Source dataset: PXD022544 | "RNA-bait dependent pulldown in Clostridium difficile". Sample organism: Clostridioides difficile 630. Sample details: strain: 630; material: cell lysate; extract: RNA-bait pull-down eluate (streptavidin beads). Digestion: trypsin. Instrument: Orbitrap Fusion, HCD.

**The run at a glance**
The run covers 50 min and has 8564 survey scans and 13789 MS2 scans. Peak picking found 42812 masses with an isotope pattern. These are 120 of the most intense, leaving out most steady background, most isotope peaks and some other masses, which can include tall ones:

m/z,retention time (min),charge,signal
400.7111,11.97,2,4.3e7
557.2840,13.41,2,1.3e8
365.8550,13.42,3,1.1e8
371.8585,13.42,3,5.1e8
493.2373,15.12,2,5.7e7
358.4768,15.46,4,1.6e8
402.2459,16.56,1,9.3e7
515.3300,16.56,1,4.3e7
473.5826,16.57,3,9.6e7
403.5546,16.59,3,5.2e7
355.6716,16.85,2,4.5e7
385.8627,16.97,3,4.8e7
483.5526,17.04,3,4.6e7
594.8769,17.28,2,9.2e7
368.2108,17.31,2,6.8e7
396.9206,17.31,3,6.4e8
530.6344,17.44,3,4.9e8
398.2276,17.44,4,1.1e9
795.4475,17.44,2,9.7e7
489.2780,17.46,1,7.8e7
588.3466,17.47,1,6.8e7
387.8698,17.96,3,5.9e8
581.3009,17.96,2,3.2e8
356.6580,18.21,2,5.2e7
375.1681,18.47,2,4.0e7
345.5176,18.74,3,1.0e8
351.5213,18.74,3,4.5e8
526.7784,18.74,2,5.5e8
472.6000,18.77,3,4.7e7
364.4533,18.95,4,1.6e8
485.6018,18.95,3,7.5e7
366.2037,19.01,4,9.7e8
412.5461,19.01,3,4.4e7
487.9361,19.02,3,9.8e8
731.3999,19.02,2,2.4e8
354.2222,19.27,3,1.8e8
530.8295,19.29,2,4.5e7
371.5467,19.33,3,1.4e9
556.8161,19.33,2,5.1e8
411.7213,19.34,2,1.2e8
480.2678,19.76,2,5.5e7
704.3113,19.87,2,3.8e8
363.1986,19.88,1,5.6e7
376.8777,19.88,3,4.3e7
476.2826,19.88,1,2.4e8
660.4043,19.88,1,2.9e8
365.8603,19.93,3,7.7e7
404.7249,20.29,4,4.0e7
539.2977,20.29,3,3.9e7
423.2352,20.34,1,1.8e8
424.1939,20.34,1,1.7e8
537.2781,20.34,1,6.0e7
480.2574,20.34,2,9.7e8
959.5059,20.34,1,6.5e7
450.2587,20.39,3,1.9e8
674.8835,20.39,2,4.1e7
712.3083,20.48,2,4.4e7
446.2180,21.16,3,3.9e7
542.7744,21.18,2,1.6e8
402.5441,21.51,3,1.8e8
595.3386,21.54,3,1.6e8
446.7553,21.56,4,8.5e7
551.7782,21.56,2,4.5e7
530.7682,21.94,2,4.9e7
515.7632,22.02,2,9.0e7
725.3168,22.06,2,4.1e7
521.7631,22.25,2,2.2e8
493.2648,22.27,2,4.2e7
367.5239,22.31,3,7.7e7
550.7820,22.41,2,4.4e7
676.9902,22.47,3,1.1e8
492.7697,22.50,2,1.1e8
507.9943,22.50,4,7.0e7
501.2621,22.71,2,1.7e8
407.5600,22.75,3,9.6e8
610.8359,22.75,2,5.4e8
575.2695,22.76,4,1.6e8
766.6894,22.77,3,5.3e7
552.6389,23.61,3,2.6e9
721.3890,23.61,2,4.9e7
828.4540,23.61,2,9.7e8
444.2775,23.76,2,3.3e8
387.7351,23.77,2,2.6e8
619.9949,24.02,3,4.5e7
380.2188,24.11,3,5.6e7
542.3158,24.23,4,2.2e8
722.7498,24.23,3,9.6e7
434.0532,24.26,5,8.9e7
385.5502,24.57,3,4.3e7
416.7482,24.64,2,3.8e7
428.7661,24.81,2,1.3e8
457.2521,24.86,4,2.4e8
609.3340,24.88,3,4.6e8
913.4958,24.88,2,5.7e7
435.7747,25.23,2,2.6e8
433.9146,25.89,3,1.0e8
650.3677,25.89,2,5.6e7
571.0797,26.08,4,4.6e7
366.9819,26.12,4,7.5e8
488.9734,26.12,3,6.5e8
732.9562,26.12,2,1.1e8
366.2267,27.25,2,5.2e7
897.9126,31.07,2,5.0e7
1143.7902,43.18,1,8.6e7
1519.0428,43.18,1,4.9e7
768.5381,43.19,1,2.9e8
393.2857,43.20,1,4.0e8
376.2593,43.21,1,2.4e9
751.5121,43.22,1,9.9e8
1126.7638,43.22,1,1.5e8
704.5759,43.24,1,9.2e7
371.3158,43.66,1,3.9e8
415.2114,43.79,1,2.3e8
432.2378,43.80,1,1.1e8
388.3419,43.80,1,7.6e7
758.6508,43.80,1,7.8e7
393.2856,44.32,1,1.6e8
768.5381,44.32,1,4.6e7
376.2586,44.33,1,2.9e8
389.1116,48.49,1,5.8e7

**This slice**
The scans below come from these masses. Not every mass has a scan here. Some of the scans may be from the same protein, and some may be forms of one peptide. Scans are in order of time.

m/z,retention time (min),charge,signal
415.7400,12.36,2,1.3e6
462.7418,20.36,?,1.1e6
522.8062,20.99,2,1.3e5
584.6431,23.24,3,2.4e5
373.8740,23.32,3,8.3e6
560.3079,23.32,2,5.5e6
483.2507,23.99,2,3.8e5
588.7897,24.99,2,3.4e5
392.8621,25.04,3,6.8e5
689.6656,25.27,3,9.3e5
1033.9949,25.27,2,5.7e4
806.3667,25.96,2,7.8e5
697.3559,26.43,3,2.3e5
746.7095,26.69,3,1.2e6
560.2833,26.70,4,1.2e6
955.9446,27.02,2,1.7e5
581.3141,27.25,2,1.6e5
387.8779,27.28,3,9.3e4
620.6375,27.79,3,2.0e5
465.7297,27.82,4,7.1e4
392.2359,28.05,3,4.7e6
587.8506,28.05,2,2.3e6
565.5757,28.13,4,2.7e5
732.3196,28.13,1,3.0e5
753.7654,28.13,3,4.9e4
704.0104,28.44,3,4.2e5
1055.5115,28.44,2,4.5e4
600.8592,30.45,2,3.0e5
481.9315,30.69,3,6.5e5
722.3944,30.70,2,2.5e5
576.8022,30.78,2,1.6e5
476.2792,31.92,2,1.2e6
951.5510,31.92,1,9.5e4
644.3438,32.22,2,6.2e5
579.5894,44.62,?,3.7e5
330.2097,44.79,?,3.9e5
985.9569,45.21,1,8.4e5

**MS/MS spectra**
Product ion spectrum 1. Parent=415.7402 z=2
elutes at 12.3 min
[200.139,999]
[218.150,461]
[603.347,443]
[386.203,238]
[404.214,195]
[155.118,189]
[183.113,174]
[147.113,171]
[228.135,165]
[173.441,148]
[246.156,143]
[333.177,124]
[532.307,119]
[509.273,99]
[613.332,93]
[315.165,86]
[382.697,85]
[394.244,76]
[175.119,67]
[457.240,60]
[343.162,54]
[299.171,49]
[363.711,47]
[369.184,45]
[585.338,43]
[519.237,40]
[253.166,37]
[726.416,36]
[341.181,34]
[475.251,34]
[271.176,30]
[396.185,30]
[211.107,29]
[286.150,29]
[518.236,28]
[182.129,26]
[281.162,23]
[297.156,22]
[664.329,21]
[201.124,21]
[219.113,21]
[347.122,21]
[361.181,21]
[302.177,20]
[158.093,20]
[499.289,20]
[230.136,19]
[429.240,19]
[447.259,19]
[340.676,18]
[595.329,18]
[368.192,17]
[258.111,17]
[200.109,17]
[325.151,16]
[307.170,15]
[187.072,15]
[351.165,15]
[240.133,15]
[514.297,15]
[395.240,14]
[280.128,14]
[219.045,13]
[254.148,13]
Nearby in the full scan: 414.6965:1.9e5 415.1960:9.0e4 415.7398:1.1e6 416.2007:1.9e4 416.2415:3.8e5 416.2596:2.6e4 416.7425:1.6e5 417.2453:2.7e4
What each peak is: y1 at 147.113 | y2 at 218.150 | y3 at 333.177 | y4 at 404.214 | y5 at 532.307 | y6 at 603.347 | y6 2+ at 302.177 | b2 at 228.135 | b3 at 299.171 | b6 at 613.332 | b6 2+ at 307.170 | y2-NH3 at 201.124 | y3-H2O at 315.165 | y4-H2O at 386.203 | y5-H2O at 514.297 | y6-H2O at 585.338 | b2-NH3 at 211.107 | b3-H2O at 281.162 | a2 at 200.139 | a3 at 271.176 | int. AD at 187.072 | int. ADA at 258.111
Candidate: NIAKADAK
How sure: 0.99

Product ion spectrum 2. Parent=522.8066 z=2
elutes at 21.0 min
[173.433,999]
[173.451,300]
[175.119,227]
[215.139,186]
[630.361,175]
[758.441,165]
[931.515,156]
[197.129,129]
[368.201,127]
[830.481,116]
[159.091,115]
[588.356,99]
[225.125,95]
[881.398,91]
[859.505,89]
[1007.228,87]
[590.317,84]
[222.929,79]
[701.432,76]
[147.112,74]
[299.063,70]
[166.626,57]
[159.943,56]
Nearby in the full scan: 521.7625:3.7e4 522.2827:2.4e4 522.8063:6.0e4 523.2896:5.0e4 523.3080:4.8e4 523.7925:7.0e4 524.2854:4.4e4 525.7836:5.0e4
What each peak is: y1 at 175.119 | y5 at 588.356 | y6 at 701.432 | y7 at 830.481 | y8 at 931.515 | b2 at 215.139 | b2-H2O at 197.129
Candidate: ITELEVGKR
How sure: 0.95

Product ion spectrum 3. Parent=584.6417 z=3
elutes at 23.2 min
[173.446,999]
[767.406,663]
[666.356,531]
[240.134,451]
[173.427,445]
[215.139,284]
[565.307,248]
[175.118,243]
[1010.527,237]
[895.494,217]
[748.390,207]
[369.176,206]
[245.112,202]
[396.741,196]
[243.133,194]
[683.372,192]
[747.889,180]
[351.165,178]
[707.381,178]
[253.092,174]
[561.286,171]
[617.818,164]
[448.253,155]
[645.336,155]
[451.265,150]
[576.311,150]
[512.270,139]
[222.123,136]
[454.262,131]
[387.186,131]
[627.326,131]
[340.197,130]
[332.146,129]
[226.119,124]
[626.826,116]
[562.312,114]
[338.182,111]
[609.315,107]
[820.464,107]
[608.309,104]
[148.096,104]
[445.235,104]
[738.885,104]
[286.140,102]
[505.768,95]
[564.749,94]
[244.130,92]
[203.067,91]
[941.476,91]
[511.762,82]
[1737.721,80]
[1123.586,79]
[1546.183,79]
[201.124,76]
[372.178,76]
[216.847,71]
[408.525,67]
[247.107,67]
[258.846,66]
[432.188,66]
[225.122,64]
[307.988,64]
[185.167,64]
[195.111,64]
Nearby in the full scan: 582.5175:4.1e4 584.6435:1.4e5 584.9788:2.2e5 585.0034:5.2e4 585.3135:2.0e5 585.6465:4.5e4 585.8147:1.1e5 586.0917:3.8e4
What each peak is: y1 at 175.118 | y2 at 338.182 | y3 at 451.265 | y4 at 565.307 | y5 at 666.356 | y6 at 767.406 | y7 at 895.494 | y7 2+ at 448.253 | y8 at 1010.527 | y8 2+ at 505.768 | y9 2+ at 562.312 | y10 2+ at 626.826 | y11 2+ at 683.372 | y12 2+ at 747.889 | b3 at 387.186 | y10-H2O 2+ at 617.818 | y12-H2O 2+ at 738.885 | b2-H2O at 240.134 | b3-H2O at 369.176 | int. EIE at 372.178 | y10 2+ isotope at 627.326 | y12 2+ isotope at 748.390
Candidate: EKEIELDKTTNLYR
How sure: 0.99

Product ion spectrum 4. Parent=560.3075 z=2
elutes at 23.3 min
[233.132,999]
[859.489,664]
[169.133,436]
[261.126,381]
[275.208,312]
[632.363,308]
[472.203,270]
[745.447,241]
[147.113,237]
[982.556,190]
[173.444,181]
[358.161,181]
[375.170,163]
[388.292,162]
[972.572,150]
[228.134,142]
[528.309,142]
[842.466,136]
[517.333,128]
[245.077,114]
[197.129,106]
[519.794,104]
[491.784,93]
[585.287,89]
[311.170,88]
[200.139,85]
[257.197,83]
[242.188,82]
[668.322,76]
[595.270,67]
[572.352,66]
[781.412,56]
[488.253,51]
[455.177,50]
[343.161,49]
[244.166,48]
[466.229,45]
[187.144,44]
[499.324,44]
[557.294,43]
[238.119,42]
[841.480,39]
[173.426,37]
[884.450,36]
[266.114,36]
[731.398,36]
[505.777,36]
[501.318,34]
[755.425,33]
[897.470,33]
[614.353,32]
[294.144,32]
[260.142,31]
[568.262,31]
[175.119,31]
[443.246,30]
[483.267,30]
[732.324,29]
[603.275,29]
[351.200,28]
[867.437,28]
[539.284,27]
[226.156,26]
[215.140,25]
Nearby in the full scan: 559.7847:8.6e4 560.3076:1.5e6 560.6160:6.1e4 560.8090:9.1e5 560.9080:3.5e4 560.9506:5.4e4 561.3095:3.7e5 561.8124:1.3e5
What each peak is: y1 at 147.113 | y2 at 275.208 | y3 at 388.292 | y4 at 517.333 | y5 at 632.363 | y6 at 745.447 | y7 at 859.489 | y8 at 972.572 | b2 at 261.126 | b3 at 375.170 | b4 at 488.253 | b5 at 603.275 | b6 at 732.324 | y2-H2O at 257.197 | y4-H2O at 499.324 | y5-H2O at 614.353 | y7-H2O at 841.480 | y7-NH3 at 842.466 | b2-CH4SO at 197.129 | b3-CH4SO at 311.170 | b5-CH4SO at 539.284 | b6-CH4SO at 668.322 | b7-CH4SO at 781.412 | a2 at 233.132 | precursor-CH4SO 2+ at 528.309 | int. LN-CO at 200.139 | int. LN at 228.134 | int. IK at 242.188 | int. DE at 245.077 | int. NID at 343.161 | int. IDE at 358.161 | int. NIDE at 472.203
Candidate: M(+15.99)LNIDEIKK
How sure: 0.99

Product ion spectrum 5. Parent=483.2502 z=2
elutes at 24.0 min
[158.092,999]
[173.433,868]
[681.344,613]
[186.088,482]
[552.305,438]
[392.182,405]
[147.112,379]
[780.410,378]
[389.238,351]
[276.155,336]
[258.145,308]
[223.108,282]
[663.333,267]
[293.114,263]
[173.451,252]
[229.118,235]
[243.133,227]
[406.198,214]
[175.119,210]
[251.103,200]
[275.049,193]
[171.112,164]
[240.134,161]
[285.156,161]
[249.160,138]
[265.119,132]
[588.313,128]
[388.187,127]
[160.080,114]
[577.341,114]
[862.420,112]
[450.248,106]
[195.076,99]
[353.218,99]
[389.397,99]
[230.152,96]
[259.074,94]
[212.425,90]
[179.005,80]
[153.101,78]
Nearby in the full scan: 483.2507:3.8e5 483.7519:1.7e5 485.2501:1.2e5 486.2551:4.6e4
What each peak is: y1 at 147.112 | y2 at 276.155 | y3 at 389.238 | y4 at 552.305 | y5 at 681.344 | y6 at 780.410 | b2 at 186.088 | b3 at 285.156 | y2-H2O at 258.145 | y5-H2O at 663.333 | a2 at 158.092 | int. AV at 171.112 | int. VE at 229.118 | int. LE at 243.133 | int. EY-CO at 265.119 | int. EY at 293.114 | int. EYL-H2O at 388.187 | int. VEY at 392.182 | int. EYL at 406.198
Candidate: NAVEYLEK
How sure: 0.99

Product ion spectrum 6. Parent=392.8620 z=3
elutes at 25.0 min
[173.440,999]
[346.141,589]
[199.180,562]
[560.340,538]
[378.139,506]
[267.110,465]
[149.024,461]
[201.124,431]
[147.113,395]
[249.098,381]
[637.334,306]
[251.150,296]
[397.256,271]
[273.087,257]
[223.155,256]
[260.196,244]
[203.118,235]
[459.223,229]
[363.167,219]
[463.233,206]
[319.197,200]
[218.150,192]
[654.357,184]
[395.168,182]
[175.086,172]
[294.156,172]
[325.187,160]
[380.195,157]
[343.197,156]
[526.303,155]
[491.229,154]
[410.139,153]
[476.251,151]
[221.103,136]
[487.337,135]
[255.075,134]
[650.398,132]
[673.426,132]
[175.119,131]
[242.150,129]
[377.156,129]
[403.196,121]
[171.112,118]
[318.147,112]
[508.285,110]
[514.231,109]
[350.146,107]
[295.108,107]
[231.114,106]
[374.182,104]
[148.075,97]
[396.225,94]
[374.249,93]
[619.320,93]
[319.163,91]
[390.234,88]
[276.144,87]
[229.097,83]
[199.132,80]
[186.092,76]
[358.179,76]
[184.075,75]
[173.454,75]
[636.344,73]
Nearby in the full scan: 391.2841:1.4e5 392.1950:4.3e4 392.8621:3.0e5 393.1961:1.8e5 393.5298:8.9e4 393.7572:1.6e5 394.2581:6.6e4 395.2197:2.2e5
What each peak is: y1 at 147.113 | y2 at 260.196 | y3 at 397.256 | y3 2+ at 199.132 | y4 at 526.303 | y5 at 654.357 | b2 at 295.108 | b3 at 410.139 | y4-H2O at 508.285 | y5-H2O at 636.344 | y5-NH3 at 637.334 | b2-CH4SO at 231.114 | b3-CH4SO at 346.141 | b4-CH4SO at 459.223
Candidate: M(+15.99)FDIQEHLK
How sure: 0.99

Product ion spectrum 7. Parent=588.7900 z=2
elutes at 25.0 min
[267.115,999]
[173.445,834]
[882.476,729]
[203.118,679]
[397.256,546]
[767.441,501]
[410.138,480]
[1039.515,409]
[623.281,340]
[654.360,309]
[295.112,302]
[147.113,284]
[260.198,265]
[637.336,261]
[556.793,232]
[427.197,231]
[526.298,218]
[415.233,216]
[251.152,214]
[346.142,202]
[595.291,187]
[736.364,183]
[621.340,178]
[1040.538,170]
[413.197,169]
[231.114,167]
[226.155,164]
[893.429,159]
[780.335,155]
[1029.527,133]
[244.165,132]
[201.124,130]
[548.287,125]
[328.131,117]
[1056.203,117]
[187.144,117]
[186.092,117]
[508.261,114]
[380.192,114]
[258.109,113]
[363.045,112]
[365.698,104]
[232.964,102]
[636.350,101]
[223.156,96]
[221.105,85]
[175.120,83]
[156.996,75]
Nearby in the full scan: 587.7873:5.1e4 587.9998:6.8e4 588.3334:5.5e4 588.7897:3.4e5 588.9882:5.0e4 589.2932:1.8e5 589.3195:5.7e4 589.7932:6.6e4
Same neutral mass as scan 6, in a different charge state and at about the same time. Recurring here: that scan's b2, b3, y1, y2, y3, y4 and y5.
What each peak is: y1 at 147.113 | y2 at 260.198 | y3 at 397.256 | y4 at 526.298 | y5 at 654.360 | y6 at 767.441 | y7 at 882.476 | y8 at 1029.527 | b2 at 295.112 | b3 at 410.138 | b6 at 780.335 | y5-H2O at 636.350 | y5-NH3 at 637.336 | b2-CH4SO at 231.114 | b3-CH4SO at 346.142 | a2 at 267.115 | precursor-CH4SO 2+ at 556.793 | int. HL-CO at 223.156 | int. HL at 251.152 | int. QE at 258.109 | int. EHL at 380.192
Candidate: M(+15.99)FDIQEHLK
How sure: 0.99

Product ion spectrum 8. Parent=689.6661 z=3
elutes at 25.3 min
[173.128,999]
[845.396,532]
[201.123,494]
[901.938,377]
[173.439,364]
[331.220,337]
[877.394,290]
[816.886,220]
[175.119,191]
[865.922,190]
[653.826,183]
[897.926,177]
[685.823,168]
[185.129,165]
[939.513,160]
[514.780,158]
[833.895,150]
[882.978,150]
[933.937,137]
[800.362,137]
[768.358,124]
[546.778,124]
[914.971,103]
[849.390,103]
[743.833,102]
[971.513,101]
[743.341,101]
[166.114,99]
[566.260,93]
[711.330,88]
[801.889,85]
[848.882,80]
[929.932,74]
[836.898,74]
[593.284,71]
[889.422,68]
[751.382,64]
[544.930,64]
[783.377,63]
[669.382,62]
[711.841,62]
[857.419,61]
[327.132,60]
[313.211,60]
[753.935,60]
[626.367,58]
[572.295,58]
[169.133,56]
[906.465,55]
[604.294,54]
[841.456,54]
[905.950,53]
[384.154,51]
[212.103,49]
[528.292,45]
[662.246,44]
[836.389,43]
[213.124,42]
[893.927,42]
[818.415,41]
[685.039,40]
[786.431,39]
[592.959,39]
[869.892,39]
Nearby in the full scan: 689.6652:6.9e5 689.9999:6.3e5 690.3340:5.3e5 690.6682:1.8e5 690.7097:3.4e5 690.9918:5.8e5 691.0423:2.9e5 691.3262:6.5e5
What each peak is: y1 at 175.119 | y2 at 331.220 | y2 2+ at 166.114 | y9 2+ at 546.778 | y10 2+ at 604.294 | y11 2+ at 685.823 | y12 2+ at 743.341 | y13 2+ at 800.362 | y14 2+ at 848.882 | y15 2+ at 877.394 | y16 2+ at 933.937 | b2 at 201.123 | y2-H2O at 313.211 | y4-NH3 at 528.292 | y7-NH3 at 841.456 | y9-CH4SO 2+ at 514.780 | y10-CH4SO 2+ at 572.295 | y11-CH4SO 2+ at 653.826 | y13-CH4SO 2+ at 768.358 | y14-CH4SO 2+ at 816.886 | y15-CH4SO 2+ at 845.396 | y16-CH4SO 2+ at 901.938 | a2 at 173.128 | int. PND at 327.132 | int. GPND at 384.154 | y14 2+ isotope at 849.390
Candidate: TVIGPNDYDSM(+15.99)AEIVDRR
How sure: 0.99

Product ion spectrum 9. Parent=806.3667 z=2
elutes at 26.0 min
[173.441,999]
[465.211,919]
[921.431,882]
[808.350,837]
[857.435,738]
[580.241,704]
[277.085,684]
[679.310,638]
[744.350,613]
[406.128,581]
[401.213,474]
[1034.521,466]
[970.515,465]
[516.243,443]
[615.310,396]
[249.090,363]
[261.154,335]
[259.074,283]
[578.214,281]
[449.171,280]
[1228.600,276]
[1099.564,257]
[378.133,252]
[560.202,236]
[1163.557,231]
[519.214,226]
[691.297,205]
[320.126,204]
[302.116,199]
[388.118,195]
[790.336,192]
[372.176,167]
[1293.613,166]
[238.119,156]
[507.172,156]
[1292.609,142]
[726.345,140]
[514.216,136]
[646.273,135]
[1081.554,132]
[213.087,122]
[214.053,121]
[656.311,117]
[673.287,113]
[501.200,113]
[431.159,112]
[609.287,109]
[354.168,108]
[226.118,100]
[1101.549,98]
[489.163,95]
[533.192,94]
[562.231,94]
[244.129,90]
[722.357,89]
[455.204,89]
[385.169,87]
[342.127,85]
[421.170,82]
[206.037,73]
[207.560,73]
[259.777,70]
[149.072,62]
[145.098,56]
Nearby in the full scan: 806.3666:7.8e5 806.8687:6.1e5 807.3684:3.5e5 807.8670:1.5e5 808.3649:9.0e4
What each peak is: y2 at 261.154 | y4 at 465.211 | y5 at 580.241 | y6 at 679.310 | y7 at 808.350 | y8 at 921.431 | y9 at 1034.521 | y10 at 1163.557 | y11 at 1292.609 | b3 at 320.126 | b4 at 449.171 | b5 at 578.214 | b6 at 691.297 | y2-NH3 at 244.129 | y4-CH4SO at 401.213 | y5-CH4SO at 516.243 | y5-H2O at 562.231 | y6-CH4SO at 615.310 | y7-CH4SO at 744.350 | y7-H2O at 790.336 | y8-CH4SO at 857.435 | y9-CH4SO at 970.515 | y10-CH4SO at 1099.564 | y11-CH4SO at 1228.600 | b3-H2O at 302.116 | b4-CH4SO at 385.169 | b4-H2O at 431.159 | b5-CH4SO at 514.216 | b5-H2O at 560.202 | b6-H2O at 673.287 | a2 at 145.098 | int. TM(+15.99) at 249.090 | int. M(+15.99)E-H2O at 259.074 | int. M(+15.99)E at 277.085 | int. EEL-H2O at 354.168 | int. EEL at 372.176 | int. TM(+15.99)E at 378.133 | int. M(+15.99)EE-H2O at 388.118 | int. M(+15.99)EE at 406.128 | int. TM(+15.99)EE at 507.172 | int. M(+15.99)EEL at 519.214 | y11 isotope at 1293.613
Candidate: ATM(+15.99)EELLEVDGM(+15.99)NK
How sure: 0.99

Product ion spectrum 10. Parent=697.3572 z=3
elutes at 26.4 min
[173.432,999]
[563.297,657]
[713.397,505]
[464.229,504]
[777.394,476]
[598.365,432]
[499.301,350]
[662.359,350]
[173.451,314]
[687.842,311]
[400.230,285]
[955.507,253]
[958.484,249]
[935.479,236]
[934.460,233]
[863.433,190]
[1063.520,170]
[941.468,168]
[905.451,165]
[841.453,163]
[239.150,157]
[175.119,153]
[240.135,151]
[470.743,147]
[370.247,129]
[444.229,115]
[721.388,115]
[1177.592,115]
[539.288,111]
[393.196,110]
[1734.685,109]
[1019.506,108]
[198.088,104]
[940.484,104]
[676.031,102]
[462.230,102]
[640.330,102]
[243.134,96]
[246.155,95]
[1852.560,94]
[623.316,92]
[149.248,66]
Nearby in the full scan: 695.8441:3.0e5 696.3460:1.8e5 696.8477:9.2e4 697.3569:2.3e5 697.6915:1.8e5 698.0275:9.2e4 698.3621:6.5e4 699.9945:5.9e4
What each peak is: y1 at 175.119 | y2 at 246.155 | y3 at 393.196 | y4 at 464.229 | y5 at 563.297 | y6 at 662.359 | y7 at 777.394 | y8 at 905.451 | b3 at 370.247 | b9 at 958.484 | y4-CH4SO at 400.230 | y5-CH4SO at 499.301 | y6-CH4SO at 598.365 | y7-CH4SO at 713.397 | y8-CH4SO at 841.453 | y8-H2O 2+ at 444.229 | b2-H2O at 239.150 | b2-NH3 at 240.135 | b5-NH3 at 539.288 | b6-NH3 at 640.330 | b9-H2O at 940.484 | b9-NH3 at 941.468 | b9-H2O 2+ at 470.743
Candidate: QKIDATVSDLNQDVVAM(+15.99)AR
How sure: 0.99

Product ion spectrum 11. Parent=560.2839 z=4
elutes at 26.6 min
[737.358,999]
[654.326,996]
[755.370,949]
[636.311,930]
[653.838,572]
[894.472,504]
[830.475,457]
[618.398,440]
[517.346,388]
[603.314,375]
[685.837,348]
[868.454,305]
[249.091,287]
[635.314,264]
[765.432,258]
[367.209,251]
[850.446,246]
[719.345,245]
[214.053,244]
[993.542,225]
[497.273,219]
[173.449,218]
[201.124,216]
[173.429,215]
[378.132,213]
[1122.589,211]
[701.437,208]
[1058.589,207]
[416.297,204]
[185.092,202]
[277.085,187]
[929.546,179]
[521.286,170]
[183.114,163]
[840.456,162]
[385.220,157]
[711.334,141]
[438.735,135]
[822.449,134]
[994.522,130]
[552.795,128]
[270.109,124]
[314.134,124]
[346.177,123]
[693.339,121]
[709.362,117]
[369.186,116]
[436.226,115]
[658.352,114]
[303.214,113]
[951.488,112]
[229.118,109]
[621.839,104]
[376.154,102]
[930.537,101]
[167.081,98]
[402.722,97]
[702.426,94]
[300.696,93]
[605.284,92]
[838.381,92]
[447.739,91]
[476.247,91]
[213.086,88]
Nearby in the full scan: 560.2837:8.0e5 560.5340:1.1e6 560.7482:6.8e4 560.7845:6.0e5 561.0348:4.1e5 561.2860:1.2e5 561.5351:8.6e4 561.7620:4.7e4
What each peak is: y2 at 303.214 | y3 at 416.297 | y4 at 517.346 | y5 at 618.398 | y6 at 765.432 | y7 at 894.472 | y7 2+ at 447.739 | y8 at 993.542 | y8 2+ at 497.273 | y9 at 1122.589 | y10 2+ at 635.314 | y11 2+ at 685.837 | b2 at 229.118 | b3 at 385.220 | b6 at 654.326 | b7 at 755.370 | b8 at 868.454 | y5-H2O 2+ at 300.696 | y6-CH4SO at 701.437 | y7-CH4SO at 830.475 | y7-H2O 2+ at 438.735 | y8-CH4SO at 929.546 | y9-CH4SO at 1058.589 | y9-H2O 2+ at 552.795 | y10-CH4SO 2+ at 603.314 | y11-CH4SO 2+ at 653.838 | b3-H2O at 367.209 | b5-H2O at 521.286 | b6-H2O at 636.311 | b7-H2O 2+ at 369.186 | b8-H2O at 850.446 | b9-H2O at 951.488 | b9-H2O 2+ at 476.247 | a2 at 201.124 | a8 at 840.456 | int. TM(+15.99) at 249.091 | int. PGD at 270.109 | int. M(+15.99)E at 277.085 | int. M(+15.99)EV at 376.154 | int. TM(+15.99)E at 378.132
Candidate: EVRPGDTLTM(+15.99)EVEM(+15.99)TTLRK
How sure: 0.99

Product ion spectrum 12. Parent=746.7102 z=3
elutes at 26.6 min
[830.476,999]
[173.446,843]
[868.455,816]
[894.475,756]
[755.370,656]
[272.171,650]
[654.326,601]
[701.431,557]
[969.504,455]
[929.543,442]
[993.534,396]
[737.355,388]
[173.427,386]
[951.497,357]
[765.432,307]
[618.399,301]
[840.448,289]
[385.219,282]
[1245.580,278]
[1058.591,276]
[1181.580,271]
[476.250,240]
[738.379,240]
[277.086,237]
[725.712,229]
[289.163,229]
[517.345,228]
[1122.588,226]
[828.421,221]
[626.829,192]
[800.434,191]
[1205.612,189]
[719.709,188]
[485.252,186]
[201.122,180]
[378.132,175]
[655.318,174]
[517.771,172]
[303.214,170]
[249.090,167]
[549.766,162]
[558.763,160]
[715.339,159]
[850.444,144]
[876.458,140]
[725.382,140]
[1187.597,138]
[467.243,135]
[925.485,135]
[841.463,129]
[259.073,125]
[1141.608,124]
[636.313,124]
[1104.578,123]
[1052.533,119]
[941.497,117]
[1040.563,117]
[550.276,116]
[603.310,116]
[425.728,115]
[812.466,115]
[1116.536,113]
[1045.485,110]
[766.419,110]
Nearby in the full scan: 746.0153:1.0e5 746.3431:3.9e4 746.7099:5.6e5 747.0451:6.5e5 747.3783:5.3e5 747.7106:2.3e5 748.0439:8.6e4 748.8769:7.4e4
The same neutral mass as scan 11, in a different charge state and at about the same time. Recurring here: that scan's b8, y2, y4, y5, y6, y7, y8 and y9.
What each peak is: y2 at 303.214 | y4 at 517.345 | y5 at 618.399 | y6 at 765.432 | y7 at 894.475 | y8 at 993.534 | y9 at 1122.588 | b3 at 385.219 | b6 at 654.326 | b7 at 755.370 | b8 at 868.455 | b9 at 969.504 | b9 2+ at 485.252 | b10 at 1116.536 | b11 at 1245.580 | b13 2+ at 737.355 | y6-CH4SO at 701.431 | y7-CH4SO at 830.476 | y7-H2O at 876.458 | y8-CH4SO at 929.543 | y9-CH4SO at 1058.591 | y9-H2O at 1104.578 | b6-H2O at 636.313 | b8-H2O at 850.444 | b8-H2O 2+ at 425.728 | b9-H2O at 951.497 | b9-H2O 2+ at 476.250 | b10-CH4SO at 1052.533 | b10-H2O 2+ at 549.766 | b11-CH4SO at 1181.580 | a2 at 201.122 | precursor-CH4SO 3+ at 725.382 | int. TM(+15.99) at 249.090 | int. M(+15.99)E-H2O at 259.073 | int. M(+15.99)E at 277.086 | int. TM(+15.99)E at 378.132 | precursor-CH4SO 3+ isotope at 725.712
Candidate: EVRPGDTLTM(+15.99)EVEM(+15.99)TTLRK
How sure: 0.99

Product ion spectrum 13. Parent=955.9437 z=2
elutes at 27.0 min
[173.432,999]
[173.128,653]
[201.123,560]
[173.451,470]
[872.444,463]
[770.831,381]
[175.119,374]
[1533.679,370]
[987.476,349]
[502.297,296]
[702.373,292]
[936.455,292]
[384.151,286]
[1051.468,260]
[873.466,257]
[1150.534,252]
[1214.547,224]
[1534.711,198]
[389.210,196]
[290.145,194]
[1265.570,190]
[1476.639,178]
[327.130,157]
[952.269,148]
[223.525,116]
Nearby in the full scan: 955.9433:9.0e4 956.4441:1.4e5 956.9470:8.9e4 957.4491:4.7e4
Relative to scan 8, the neutral mass is about 156.10 Da lighter. Shared peaks include scan 8's b2 and y1. Shifted by that mass, divided by the ion's charge: that scan's y14 2+ to 770.831 (y13 2+ here).
What each peak is: y1 at 175.119 | y2 at 290.145 | y3 at 389.210 | y4 at 502.297 | y6 at 702.373 | y8 at 936.455 | y9 at 1051.468 | y10 at 1214.547 | y13 2+ at 770.831 | b2 at 201.123 | y8-CH4SO at 872.444 | y9-CH4SO at 987.476 | y10-CH4SO at 1150.534 | y14-CH4SO at 1533.679 | a2 at 173.128 | int. PND at 327.130 | int. GPND at 384.151
Candidate: TVIGPNDYDSM(+15.99)AEIVDR
How sure: 0.99

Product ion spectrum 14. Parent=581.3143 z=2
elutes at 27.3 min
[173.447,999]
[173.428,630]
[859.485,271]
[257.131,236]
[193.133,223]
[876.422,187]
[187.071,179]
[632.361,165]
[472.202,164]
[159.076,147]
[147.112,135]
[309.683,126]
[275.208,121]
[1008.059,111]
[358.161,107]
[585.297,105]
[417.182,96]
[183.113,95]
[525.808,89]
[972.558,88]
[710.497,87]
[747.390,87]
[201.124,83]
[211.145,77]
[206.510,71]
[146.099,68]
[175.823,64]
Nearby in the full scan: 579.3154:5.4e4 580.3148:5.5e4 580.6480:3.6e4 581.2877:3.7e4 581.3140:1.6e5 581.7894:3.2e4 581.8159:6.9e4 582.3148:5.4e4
Compared with scan 4, the neutral mass is about 42.01 Da heavier. The peaks in common include scan 4's y1, y2, y5, y7 and y8. Moved by the same mass: that scan's b3 to 417.182.
What each peak is: y1 at 147.112 | y2 at 275.208 | y5 at 632.361 | y7 at 859.485 | y8 at 972.558 | b3 at 417.182
Candidate: (+42.01)-M(+15.99)LNIDEIKK
How sure: 0.99

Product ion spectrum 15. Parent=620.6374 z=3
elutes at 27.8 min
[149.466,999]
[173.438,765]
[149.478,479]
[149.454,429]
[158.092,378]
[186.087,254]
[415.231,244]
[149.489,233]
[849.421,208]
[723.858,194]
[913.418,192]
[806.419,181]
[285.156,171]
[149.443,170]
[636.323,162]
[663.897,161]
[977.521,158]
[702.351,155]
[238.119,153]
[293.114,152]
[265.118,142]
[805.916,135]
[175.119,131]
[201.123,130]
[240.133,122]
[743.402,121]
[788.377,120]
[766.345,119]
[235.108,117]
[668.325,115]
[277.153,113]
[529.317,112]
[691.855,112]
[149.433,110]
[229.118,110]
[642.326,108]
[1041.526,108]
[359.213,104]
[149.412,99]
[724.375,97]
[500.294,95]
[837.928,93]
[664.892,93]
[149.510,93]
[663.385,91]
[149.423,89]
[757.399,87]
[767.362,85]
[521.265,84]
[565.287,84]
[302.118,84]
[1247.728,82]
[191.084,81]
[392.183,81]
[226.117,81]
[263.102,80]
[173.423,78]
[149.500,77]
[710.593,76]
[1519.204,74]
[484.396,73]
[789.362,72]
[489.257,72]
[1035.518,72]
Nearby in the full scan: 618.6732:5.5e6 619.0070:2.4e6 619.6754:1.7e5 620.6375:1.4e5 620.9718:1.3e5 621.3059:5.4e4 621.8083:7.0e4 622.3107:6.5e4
Relative to scan 5, this peptide measures about 894.40 Da heavier. The peaks in common include scan 5's b2 and b3. Shifted by that mass: scan 5's y1 to 1041.526 (y8 here).
What each peak is: y1 at 175.119 | y6 at 766.345 | y7 at 913.418 | y8 at 1041.526 | y8 2+ at 521.265 | y10 2+ at 642.326 | y11 2+ at 723.858 | y12 2+ at 788.377 | b2 at 186.087 | b3 at 285.156 | y4-CH4SO at 500.294 | y6-CH4SO at 702.351 | y7-CH4SO at 849.421 | y8-CH4SO at 977.521 | y11-CH4SO 2+ at 691.855 | a2 at 158.092
Candidate: NAVEYLEKFSDM(+15.99)NKR
How sure: 0.99

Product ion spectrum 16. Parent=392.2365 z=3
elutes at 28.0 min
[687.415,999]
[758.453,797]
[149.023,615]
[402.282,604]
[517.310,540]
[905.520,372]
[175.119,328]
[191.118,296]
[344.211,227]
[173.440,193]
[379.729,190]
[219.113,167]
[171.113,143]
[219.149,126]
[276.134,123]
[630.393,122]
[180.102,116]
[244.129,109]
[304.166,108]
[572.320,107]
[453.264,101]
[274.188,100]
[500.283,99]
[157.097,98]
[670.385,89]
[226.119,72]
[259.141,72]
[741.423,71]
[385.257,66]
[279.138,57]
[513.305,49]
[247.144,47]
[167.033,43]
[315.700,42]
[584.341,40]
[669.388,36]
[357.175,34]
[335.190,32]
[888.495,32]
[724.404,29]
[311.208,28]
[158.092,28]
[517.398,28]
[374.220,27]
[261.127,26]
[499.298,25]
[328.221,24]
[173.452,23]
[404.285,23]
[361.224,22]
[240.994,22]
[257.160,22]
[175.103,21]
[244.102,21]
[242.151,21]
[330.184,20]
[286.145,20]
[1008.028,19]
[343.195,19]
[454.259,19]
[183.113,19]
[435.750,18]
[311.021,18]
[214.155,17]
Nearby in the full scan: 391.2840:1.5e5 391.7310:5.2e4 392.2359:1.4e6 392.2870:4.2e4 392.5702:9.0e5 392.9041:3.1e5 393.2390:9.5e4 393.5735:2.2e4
What each peak is: y1 at 175.119 | y2 at 274.188 | y3 at 402.282 | y4 at 517.310 | y5 at 630.393 | y5 2+ at 315.700 | y6 at 687.415 | y6 2+ at 344.211 | y7 at 758.453 | y7 2+ at 379.729 | y8 at 905.520 | y8 2+ at 453.264 | b2 at 171.113 | y1-NH3 at 158.092 | y2-NH3 at 257.160 | y3-NH3 at 385.257 | y4-H2O at 499.298 | y4-NH3 at 500.283 | y6-NH3 at 670.385 | y7-NH3 at 741.423 | y8-NH3 at 888.495 | int. GV at 157.097 | int. FA-CO at 191.118 | int. FA at 219.113 | int. VF-CO at 219.149 | int. AGI at 242.151 | int. DK at 244.129 | int. VF at 247.144 | int. FAG at 276.134 | int. GVF at 304.166 | int. DKV at 343.195 | int. AGID at 357.175
Candidate: LGVFAGIDKVR
How sure: 0.99

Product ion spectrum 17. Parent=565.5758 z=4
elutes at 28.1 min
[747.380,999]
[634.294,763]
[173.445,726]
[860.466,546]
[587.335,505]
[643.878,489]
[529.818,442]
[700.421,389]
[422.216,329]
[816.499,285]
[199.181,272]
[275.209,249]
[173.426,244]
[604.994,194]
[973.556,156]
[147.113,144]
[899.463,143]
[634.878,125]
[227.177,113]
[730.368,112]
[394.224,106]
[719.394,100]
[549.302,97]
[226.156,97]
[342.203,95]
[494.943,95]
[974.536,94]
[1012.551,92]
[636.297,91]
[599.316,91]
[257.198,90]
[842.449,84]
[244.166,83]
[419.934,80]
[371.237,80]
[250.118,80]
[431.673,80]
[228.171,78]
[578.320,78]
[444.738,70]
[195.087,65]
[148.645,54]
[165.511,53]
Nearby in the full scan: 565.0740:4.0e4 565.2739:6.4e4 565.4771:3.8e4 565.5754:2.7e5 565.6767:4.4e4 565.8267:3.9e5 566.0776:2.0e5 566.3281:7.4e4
What each peak is: y1 at 147.113 | y2 at 275.209 | y8 at 816.499 | y11 2+ at 529.818 | y12 2+ at 587.335 | y13 2+ at 643.878 | y14 2+ at 700.421 | b2 at 195.087 | b4 at 422.216 | b6 at 634.294 | b7 at 747.380 | b8 at 860.466 | b9 at 973.556 | y2-H2O at 257.198 | y7-H2O 2+ at 371.237 | y12-H2O 2+ at 578.320 | y13-H2O 2+ at 634.878 | b8-H2O at 842.449 | b18-NH3 2+ at 899.463 | a4 at 394.224 | int. LI-CO at 199.181 | int. LI at 227.177 | int. VK at 228.171 | int. DLI at 342.203
Candidate: HGNLPDLILLDGGKGQVSAVKK
How sure: 0.99

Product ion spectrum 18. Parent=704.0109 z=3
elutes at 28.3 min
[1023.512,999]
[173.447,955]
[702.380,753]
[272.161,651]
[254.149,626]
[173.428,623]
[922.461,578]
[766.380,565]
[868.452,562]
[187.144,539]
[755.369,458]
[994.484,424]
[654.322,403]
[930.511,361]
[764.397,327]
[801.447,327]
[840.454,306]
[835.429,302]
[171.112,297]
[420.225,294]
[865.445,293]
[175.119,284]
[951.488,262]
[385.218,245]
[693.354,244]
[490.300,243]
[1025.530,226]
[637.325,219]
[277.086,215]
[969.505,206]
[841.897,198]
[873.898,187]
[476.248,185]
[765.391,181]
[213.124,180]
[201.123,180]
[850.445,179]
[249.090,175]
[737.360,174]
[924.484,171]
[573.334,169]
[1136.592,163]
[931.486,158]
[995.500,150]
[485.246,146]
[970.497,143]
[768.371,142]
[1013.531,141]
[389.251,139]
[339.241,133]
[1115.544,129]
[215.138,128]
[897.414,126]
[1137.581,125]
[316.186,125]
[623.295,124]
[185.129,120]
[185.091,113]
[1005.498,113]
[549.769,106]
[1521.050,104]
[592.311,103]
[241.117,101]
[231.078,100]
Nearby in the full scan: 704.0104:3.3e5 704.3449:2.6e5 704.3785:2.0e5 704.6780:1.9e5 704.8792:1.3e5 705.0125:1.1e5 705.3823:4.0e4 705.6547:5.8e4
Compared with scan 11, this peptide measures about 128.10 Da lighter. The peaks in common include that scan's b3, b6, b7 and b8. Moved by the same mass: scan 11's y2 to 175.119 (y1 here), y4 to 389.251 (y3 here), y5 to 490.300 (y4 here), y6 to 637.325 (y5 here), y7 to 766.380 (y6 here).
What each peak is: y1 at 175.119 | y3 at 389.251 | y4 at 490.300 | y5 at 637.325 | y6 at 766.380 | y7 at 865.445 | y8 at 994.484 | b3 at 385.218 | b6 at 654.322 | b7 at 755.369 | b8 at 868.452 | b9 at 969.505 | b9 2+ at 485.246 | b11 2+ at 623.295 | b13 2+ at 737.360 | y5-CH4SO at 573.334 | y6-CH4SO at 702.380 | y7-CH4SO at 801.447 | b8-H2O at 850.445 | b9-H2O at 951.488 | b9-H2O 2+ at 476.248 | b10-H2O 2+ at 549.769 | a2 at 201.123 | a8 at 840.454 | int. TLT at 316.186
Candidate: EVRPGDTLTM(+15.99)EVEM(+15.99)TTLR
How sure: 0.99

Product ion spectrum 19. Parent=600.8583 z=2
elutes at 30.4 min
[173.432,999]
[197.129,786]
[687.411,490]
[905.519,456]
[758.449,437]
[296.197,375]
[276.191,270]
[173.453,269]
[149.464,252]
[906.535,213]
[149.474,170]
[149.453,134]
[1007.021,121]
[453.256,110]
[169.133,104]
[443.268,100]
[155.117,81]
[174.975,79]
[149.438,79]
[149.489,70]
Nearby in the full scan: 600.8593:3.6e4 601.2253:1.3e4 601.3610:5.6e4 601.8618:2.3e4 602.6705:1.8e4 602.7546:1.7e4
What each peak is: y6 at 687.411 | y7 at 758.449 | y8 at 905.519 | y8 2+ at 453.256 | b2 at 197.129 | b3 at 296.197 | b4 at 443.268 | a2 at 169.133
Candidate: (+26.02)-LGVFAGIDKVR
How sure: 0.35

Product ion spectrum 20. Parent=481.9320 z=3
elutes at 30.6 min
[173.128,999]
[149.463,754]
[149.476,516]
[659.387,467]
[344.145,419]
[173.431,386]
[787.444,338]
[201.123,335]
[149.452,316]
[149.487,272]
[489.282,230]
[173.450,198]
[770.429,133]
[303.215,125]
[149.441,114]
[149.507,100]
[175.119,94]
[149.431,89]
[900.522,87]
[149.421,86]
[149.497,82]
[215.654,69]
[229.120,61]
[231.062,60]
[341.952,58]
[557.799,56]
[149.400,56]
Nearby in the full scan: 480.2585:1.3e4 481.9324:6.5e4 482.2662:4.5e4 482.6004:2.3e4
What each peak is: y1 at 175.119 | y2 at 303.215 | y4 at 489.282 | y6 at 659.387 | y7 at 787.444 | y8 at 900.522 | b2 at 201.123 | y7-NH3 at 770.429 | a2 at 173.128 | int. LD at 229.120 | int. DD at 231.062 | int. LDD at 344.145
Candidate: SILDDIQGIGEKR
How sure: 0.99

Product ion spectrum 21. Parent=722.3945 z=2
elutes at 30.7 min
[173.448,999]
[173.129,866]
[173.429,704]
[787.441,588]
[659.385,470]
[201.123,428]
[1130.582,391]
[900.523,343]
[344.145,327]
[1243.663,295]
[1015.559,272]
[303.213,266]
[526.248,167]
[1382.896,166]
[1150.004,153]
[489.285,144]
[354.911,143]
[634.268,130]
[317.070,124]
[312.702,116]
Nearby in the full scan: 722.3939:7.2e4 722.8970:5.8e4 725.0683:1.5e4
The same neutral mass as scan 20, at another charge and at about the same time. The peaks in common include scan 20's b2, y2, y6, y7 and y8.
What each peak is: y2 at 303.213 | y6 at 659.385 | y7 at 787.441 | y8 at 900.523 | y9 at 1015.559 | y10 at 1130.582 | y11 at 1243.663 | b2 at 201.123 | b5-H2O at 526.248 | a2 at 173.129 | int. LDD at 344.145
Candidate: SILDDIQGIGEKR
How sure: 0.99

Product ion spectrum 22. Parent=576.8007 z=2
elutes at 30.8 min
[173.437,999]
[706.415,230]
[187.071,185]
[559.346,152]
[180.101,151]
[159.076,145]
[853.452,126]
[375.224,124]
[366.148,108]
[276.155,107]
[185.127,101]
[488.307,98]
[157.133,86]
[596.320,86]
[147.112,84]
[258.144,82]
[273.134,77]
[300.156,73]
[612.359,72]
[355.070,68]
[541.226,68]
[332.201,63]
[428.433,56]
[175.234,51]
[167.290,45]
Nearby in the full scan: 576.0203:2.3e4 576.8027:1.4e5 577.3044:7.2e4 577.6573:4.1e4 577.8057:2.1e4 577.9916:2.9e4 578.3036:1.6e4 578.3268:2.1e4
What each peak is: y1 at 147.112 | y2 at 276.155 | y3 at 375.224 | y4 at 488.307 | y5 at 559.346 | y6 at 706.415 | y7 at 853.452 | b2 at 187.071 | b3 at 300.156 | y2-H2O at 258.144 | a2 at 159.076 | int. AL-CO at 157.133 | int. AL at 185.127 | int. M(+15.99)FA at 366.148
Candidate: GELM(+15.99)FALVEK
How sure: 0.99

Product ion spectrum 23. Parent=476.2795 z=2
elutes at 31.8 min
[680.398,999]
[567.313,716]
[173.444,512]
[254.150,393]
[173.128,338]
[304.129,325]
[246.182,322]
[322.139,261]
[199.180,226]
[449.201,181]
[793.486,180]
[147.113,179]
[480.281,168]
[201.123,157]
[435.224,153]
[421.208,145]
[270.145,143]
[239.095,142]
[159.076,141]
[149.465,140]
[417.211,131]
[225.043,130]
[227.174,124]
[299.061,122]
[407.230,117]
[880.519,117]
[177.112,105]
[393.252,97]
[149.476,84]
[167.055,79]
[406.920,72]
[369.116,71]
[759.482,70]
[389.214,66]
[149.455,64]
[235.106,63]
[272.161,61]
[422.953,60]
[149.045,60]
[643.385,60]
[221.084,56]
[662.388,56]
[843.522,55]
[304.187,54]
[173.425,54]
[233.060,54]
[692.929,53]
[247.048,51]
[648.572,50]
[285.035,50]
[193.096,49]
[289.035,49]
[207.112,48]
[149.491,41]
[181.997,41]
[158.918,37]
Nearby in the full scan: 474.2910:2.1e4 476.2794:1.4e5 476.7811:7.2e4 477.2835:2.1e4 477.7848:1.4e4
What each peak is: y1 at 147.113 | y2 at 246.182 | y3 at 393.252 | y4 at 480.281 | y5 at 567.313 | y6 at 680.398 | y7 at 793.486 | y8 at 880.519 | b2 at 159.076 | b3 at 272.161 | y6-H2O at 662.388 | b3-H2O at 254.150 | int. SI-CO at 173.128 | int. IL-CO at 199.180 | int. SI at 201.123 | int. SF-CO at 207.112 | int. IL at 227.174 | int. SF at 235.106 | int. SSF-H2O at 304.129 | int. SSF at 322.139 | int. SSFV at 421.208 | int. LSSF at 435.224
Candidate: ASILSSFVK
How sure: 0.99

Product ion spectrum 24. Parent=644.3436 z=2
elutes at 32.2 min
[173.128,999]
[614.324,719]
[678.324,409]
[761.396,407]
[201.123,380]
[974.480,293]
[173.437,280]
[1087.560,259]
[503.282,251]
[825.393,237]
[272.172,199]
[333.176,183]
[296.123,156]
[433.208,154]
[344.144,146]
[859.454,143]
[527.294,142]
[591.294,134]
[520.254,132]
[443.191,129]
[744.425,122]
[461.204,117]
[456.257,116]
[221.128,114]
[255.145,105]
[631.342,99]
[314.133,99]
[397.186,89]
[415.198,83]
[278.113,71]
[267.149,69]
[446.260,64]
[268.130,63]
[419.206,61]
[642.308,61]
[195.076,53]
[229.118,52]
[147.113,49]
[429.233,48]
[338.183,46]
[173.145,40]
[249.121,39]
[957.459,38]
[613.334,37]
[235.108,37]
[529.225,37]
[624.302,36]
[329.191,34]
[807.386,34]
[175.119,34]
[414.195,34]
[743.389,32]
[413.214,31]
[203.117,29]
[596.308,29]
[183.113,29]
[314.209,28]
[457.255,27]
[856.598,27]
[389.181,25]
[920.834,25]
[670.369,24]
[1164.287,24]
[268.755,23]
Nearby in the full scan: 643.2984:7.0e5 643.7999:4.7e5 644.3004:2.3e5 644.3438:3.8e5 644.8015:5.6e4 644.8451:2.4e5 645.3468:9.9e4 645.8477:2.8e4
Against scan 20, the neutral mass is about 156.10 Da lighter. Shared peaks include that scan's b2. Shifted by that mass: scan 20's y2 to 147.113 (y1 here), y4 to 333.176 (y3 here), y6 to 503.282 (y5 here), y7 to 631.342 (y6 here), y8 to 744.425 (y7 here).
What each peak is: y1 at 147.113 | y3 at 333.176 | y4 at 446.260 | y5 at 503.282 | y6 at 631.342 | y7 at 744.425 | y8 at 859.454 | y9 at 974.480 | y10 at 1087.560 | b2 at 201.123 | b3 at 314.209 | b4 at 429.233 | y6-H2O at 613.334 | y9-NH3 at 957.459 | b2-H2O at 183.113 | b8-NH3 at 825.393 | a2 at 173.128 | int. LD at 229.118 | int. LDD at 344.144 | int. DIQG at 414.195
Candidate: SILDDIQGIGEK
How sure: 0.99

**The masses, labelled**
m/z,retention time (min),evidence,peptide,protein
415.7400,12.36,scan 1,NIAKADAK,fabZ
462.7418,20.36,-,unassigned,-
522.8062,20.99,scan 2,ITELEVGKR,fabZ
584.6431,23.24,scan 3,EKEIELDKTTNLYR,uvrC
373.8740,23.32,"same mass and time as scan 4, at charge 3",M(+15.99)LNIDEIKK,fabZ
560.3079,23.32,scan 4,M(+15.99)LNIDEIKK,fabZ
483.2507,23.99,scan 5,NAVEYLEK,uvrC
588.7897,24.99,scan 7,M(+15.99)FDIQEHLK,uvrC
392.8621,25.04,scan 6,M(+15.99)FDIQEHLK,uvrC
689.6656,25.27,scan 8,TVIGPNDYDSM(+15.99)AEIVDRR,uvrC
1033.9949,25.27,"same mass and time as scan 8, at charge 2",TVIGPNDYDSM(+15.99)AEIVDRR,uvrC
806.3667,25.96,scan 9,ATM(+15.99)EELLEVDGM(+15.99)NK,uvrC
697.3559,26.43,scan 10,QKIDATVSDLNQDVVAM(+15.99)AR,uvrC
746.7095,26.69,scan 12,EVRPGDTLTM(+15.99)EVEM(+15.99)TTLRK,fabZ
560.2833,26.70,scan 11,EVRPGDTLTM(+15.99)EVEM(+15.99)TTLRK,fabZ
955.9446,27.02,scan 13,TVIGPNDYDSM(+15.99)AEIVDR,uvrC
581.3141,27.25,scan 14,(+42.01)-M(+15.99)LNIDEIKK,fabZ
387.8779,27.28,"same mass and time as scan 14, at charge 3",(+42.01)-M(+15.99)LNIDEIKK,fabZ
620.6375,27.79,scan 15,NAVEYLEKFSDM(+15.99)NKR,uvrC
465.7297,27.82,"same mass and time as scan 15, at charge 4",NAVEYLEKFSDM(+15.99)NKR,uvrC
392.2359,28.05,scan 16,LGVFAGIDKVR,fabZ
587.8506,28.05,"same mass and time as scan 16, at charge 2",LGVFAGIDKVR,fabZ
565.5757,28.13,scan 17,HGNLPDLILLDGGKGQVSAVKK,uvrC
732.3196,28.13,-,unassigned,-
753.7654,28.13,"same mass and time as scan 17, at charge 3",HGNLPDLILLDGGKGQVSAVKK,uvrC
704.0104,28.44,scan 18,EVRPGDTLTM(+15.99)EVEM(+15.99)TTLR,fabZ
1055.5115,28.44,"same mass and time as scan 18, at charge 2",EVRPGDTLTM(+15.99)EVEM(+15.99)TTLR,fabZ
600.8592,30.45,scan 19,(+26.02)-LGVFAGIDKVR (only a guess),"fabZ, if the peptide is right"
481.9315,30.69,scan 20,SILDDIQGIGEKR,uvrC
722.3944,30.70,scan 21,SILDDIQGIGEKR,uvrC
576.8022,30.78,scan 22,GELM(+15.99)FALVEK,fabZ
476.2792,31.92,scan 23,ASILSSFVK,uvrC
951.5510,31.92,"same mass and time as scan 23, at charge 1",ASILSSFVK,uvrC
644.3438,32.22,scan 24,SILDDIQGIGEK,uvrC
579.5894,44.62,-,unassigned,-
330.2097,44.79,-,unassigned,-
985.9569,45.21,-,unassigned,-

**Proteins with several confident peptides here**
- Scans 1, 2, 4, 11, 12, 14, 16, 18 and 22: 7 peptides of 3-hydroxyacyl-[acyl-carrier-protein] dehydratase FabZ (fabZ, Q18CL9). These scans cover residues 1-9, 23-31, 82-92, 96-122 and 133-142 of its 142 residues. Scan 19 may belong here too.
- Scans 3, 5, 6, 7, 8, 9, 10, 13, 15, 17, 20, 21, 23 and 24: 12 peptides of UvrABC system protein C (uvrC, Q180Q8). These scans cover residues 1-9, 244-262, 296-304, 361-375, 437-454, 457-478, 507-520, 548-560 and 577-590 of its 605 residues.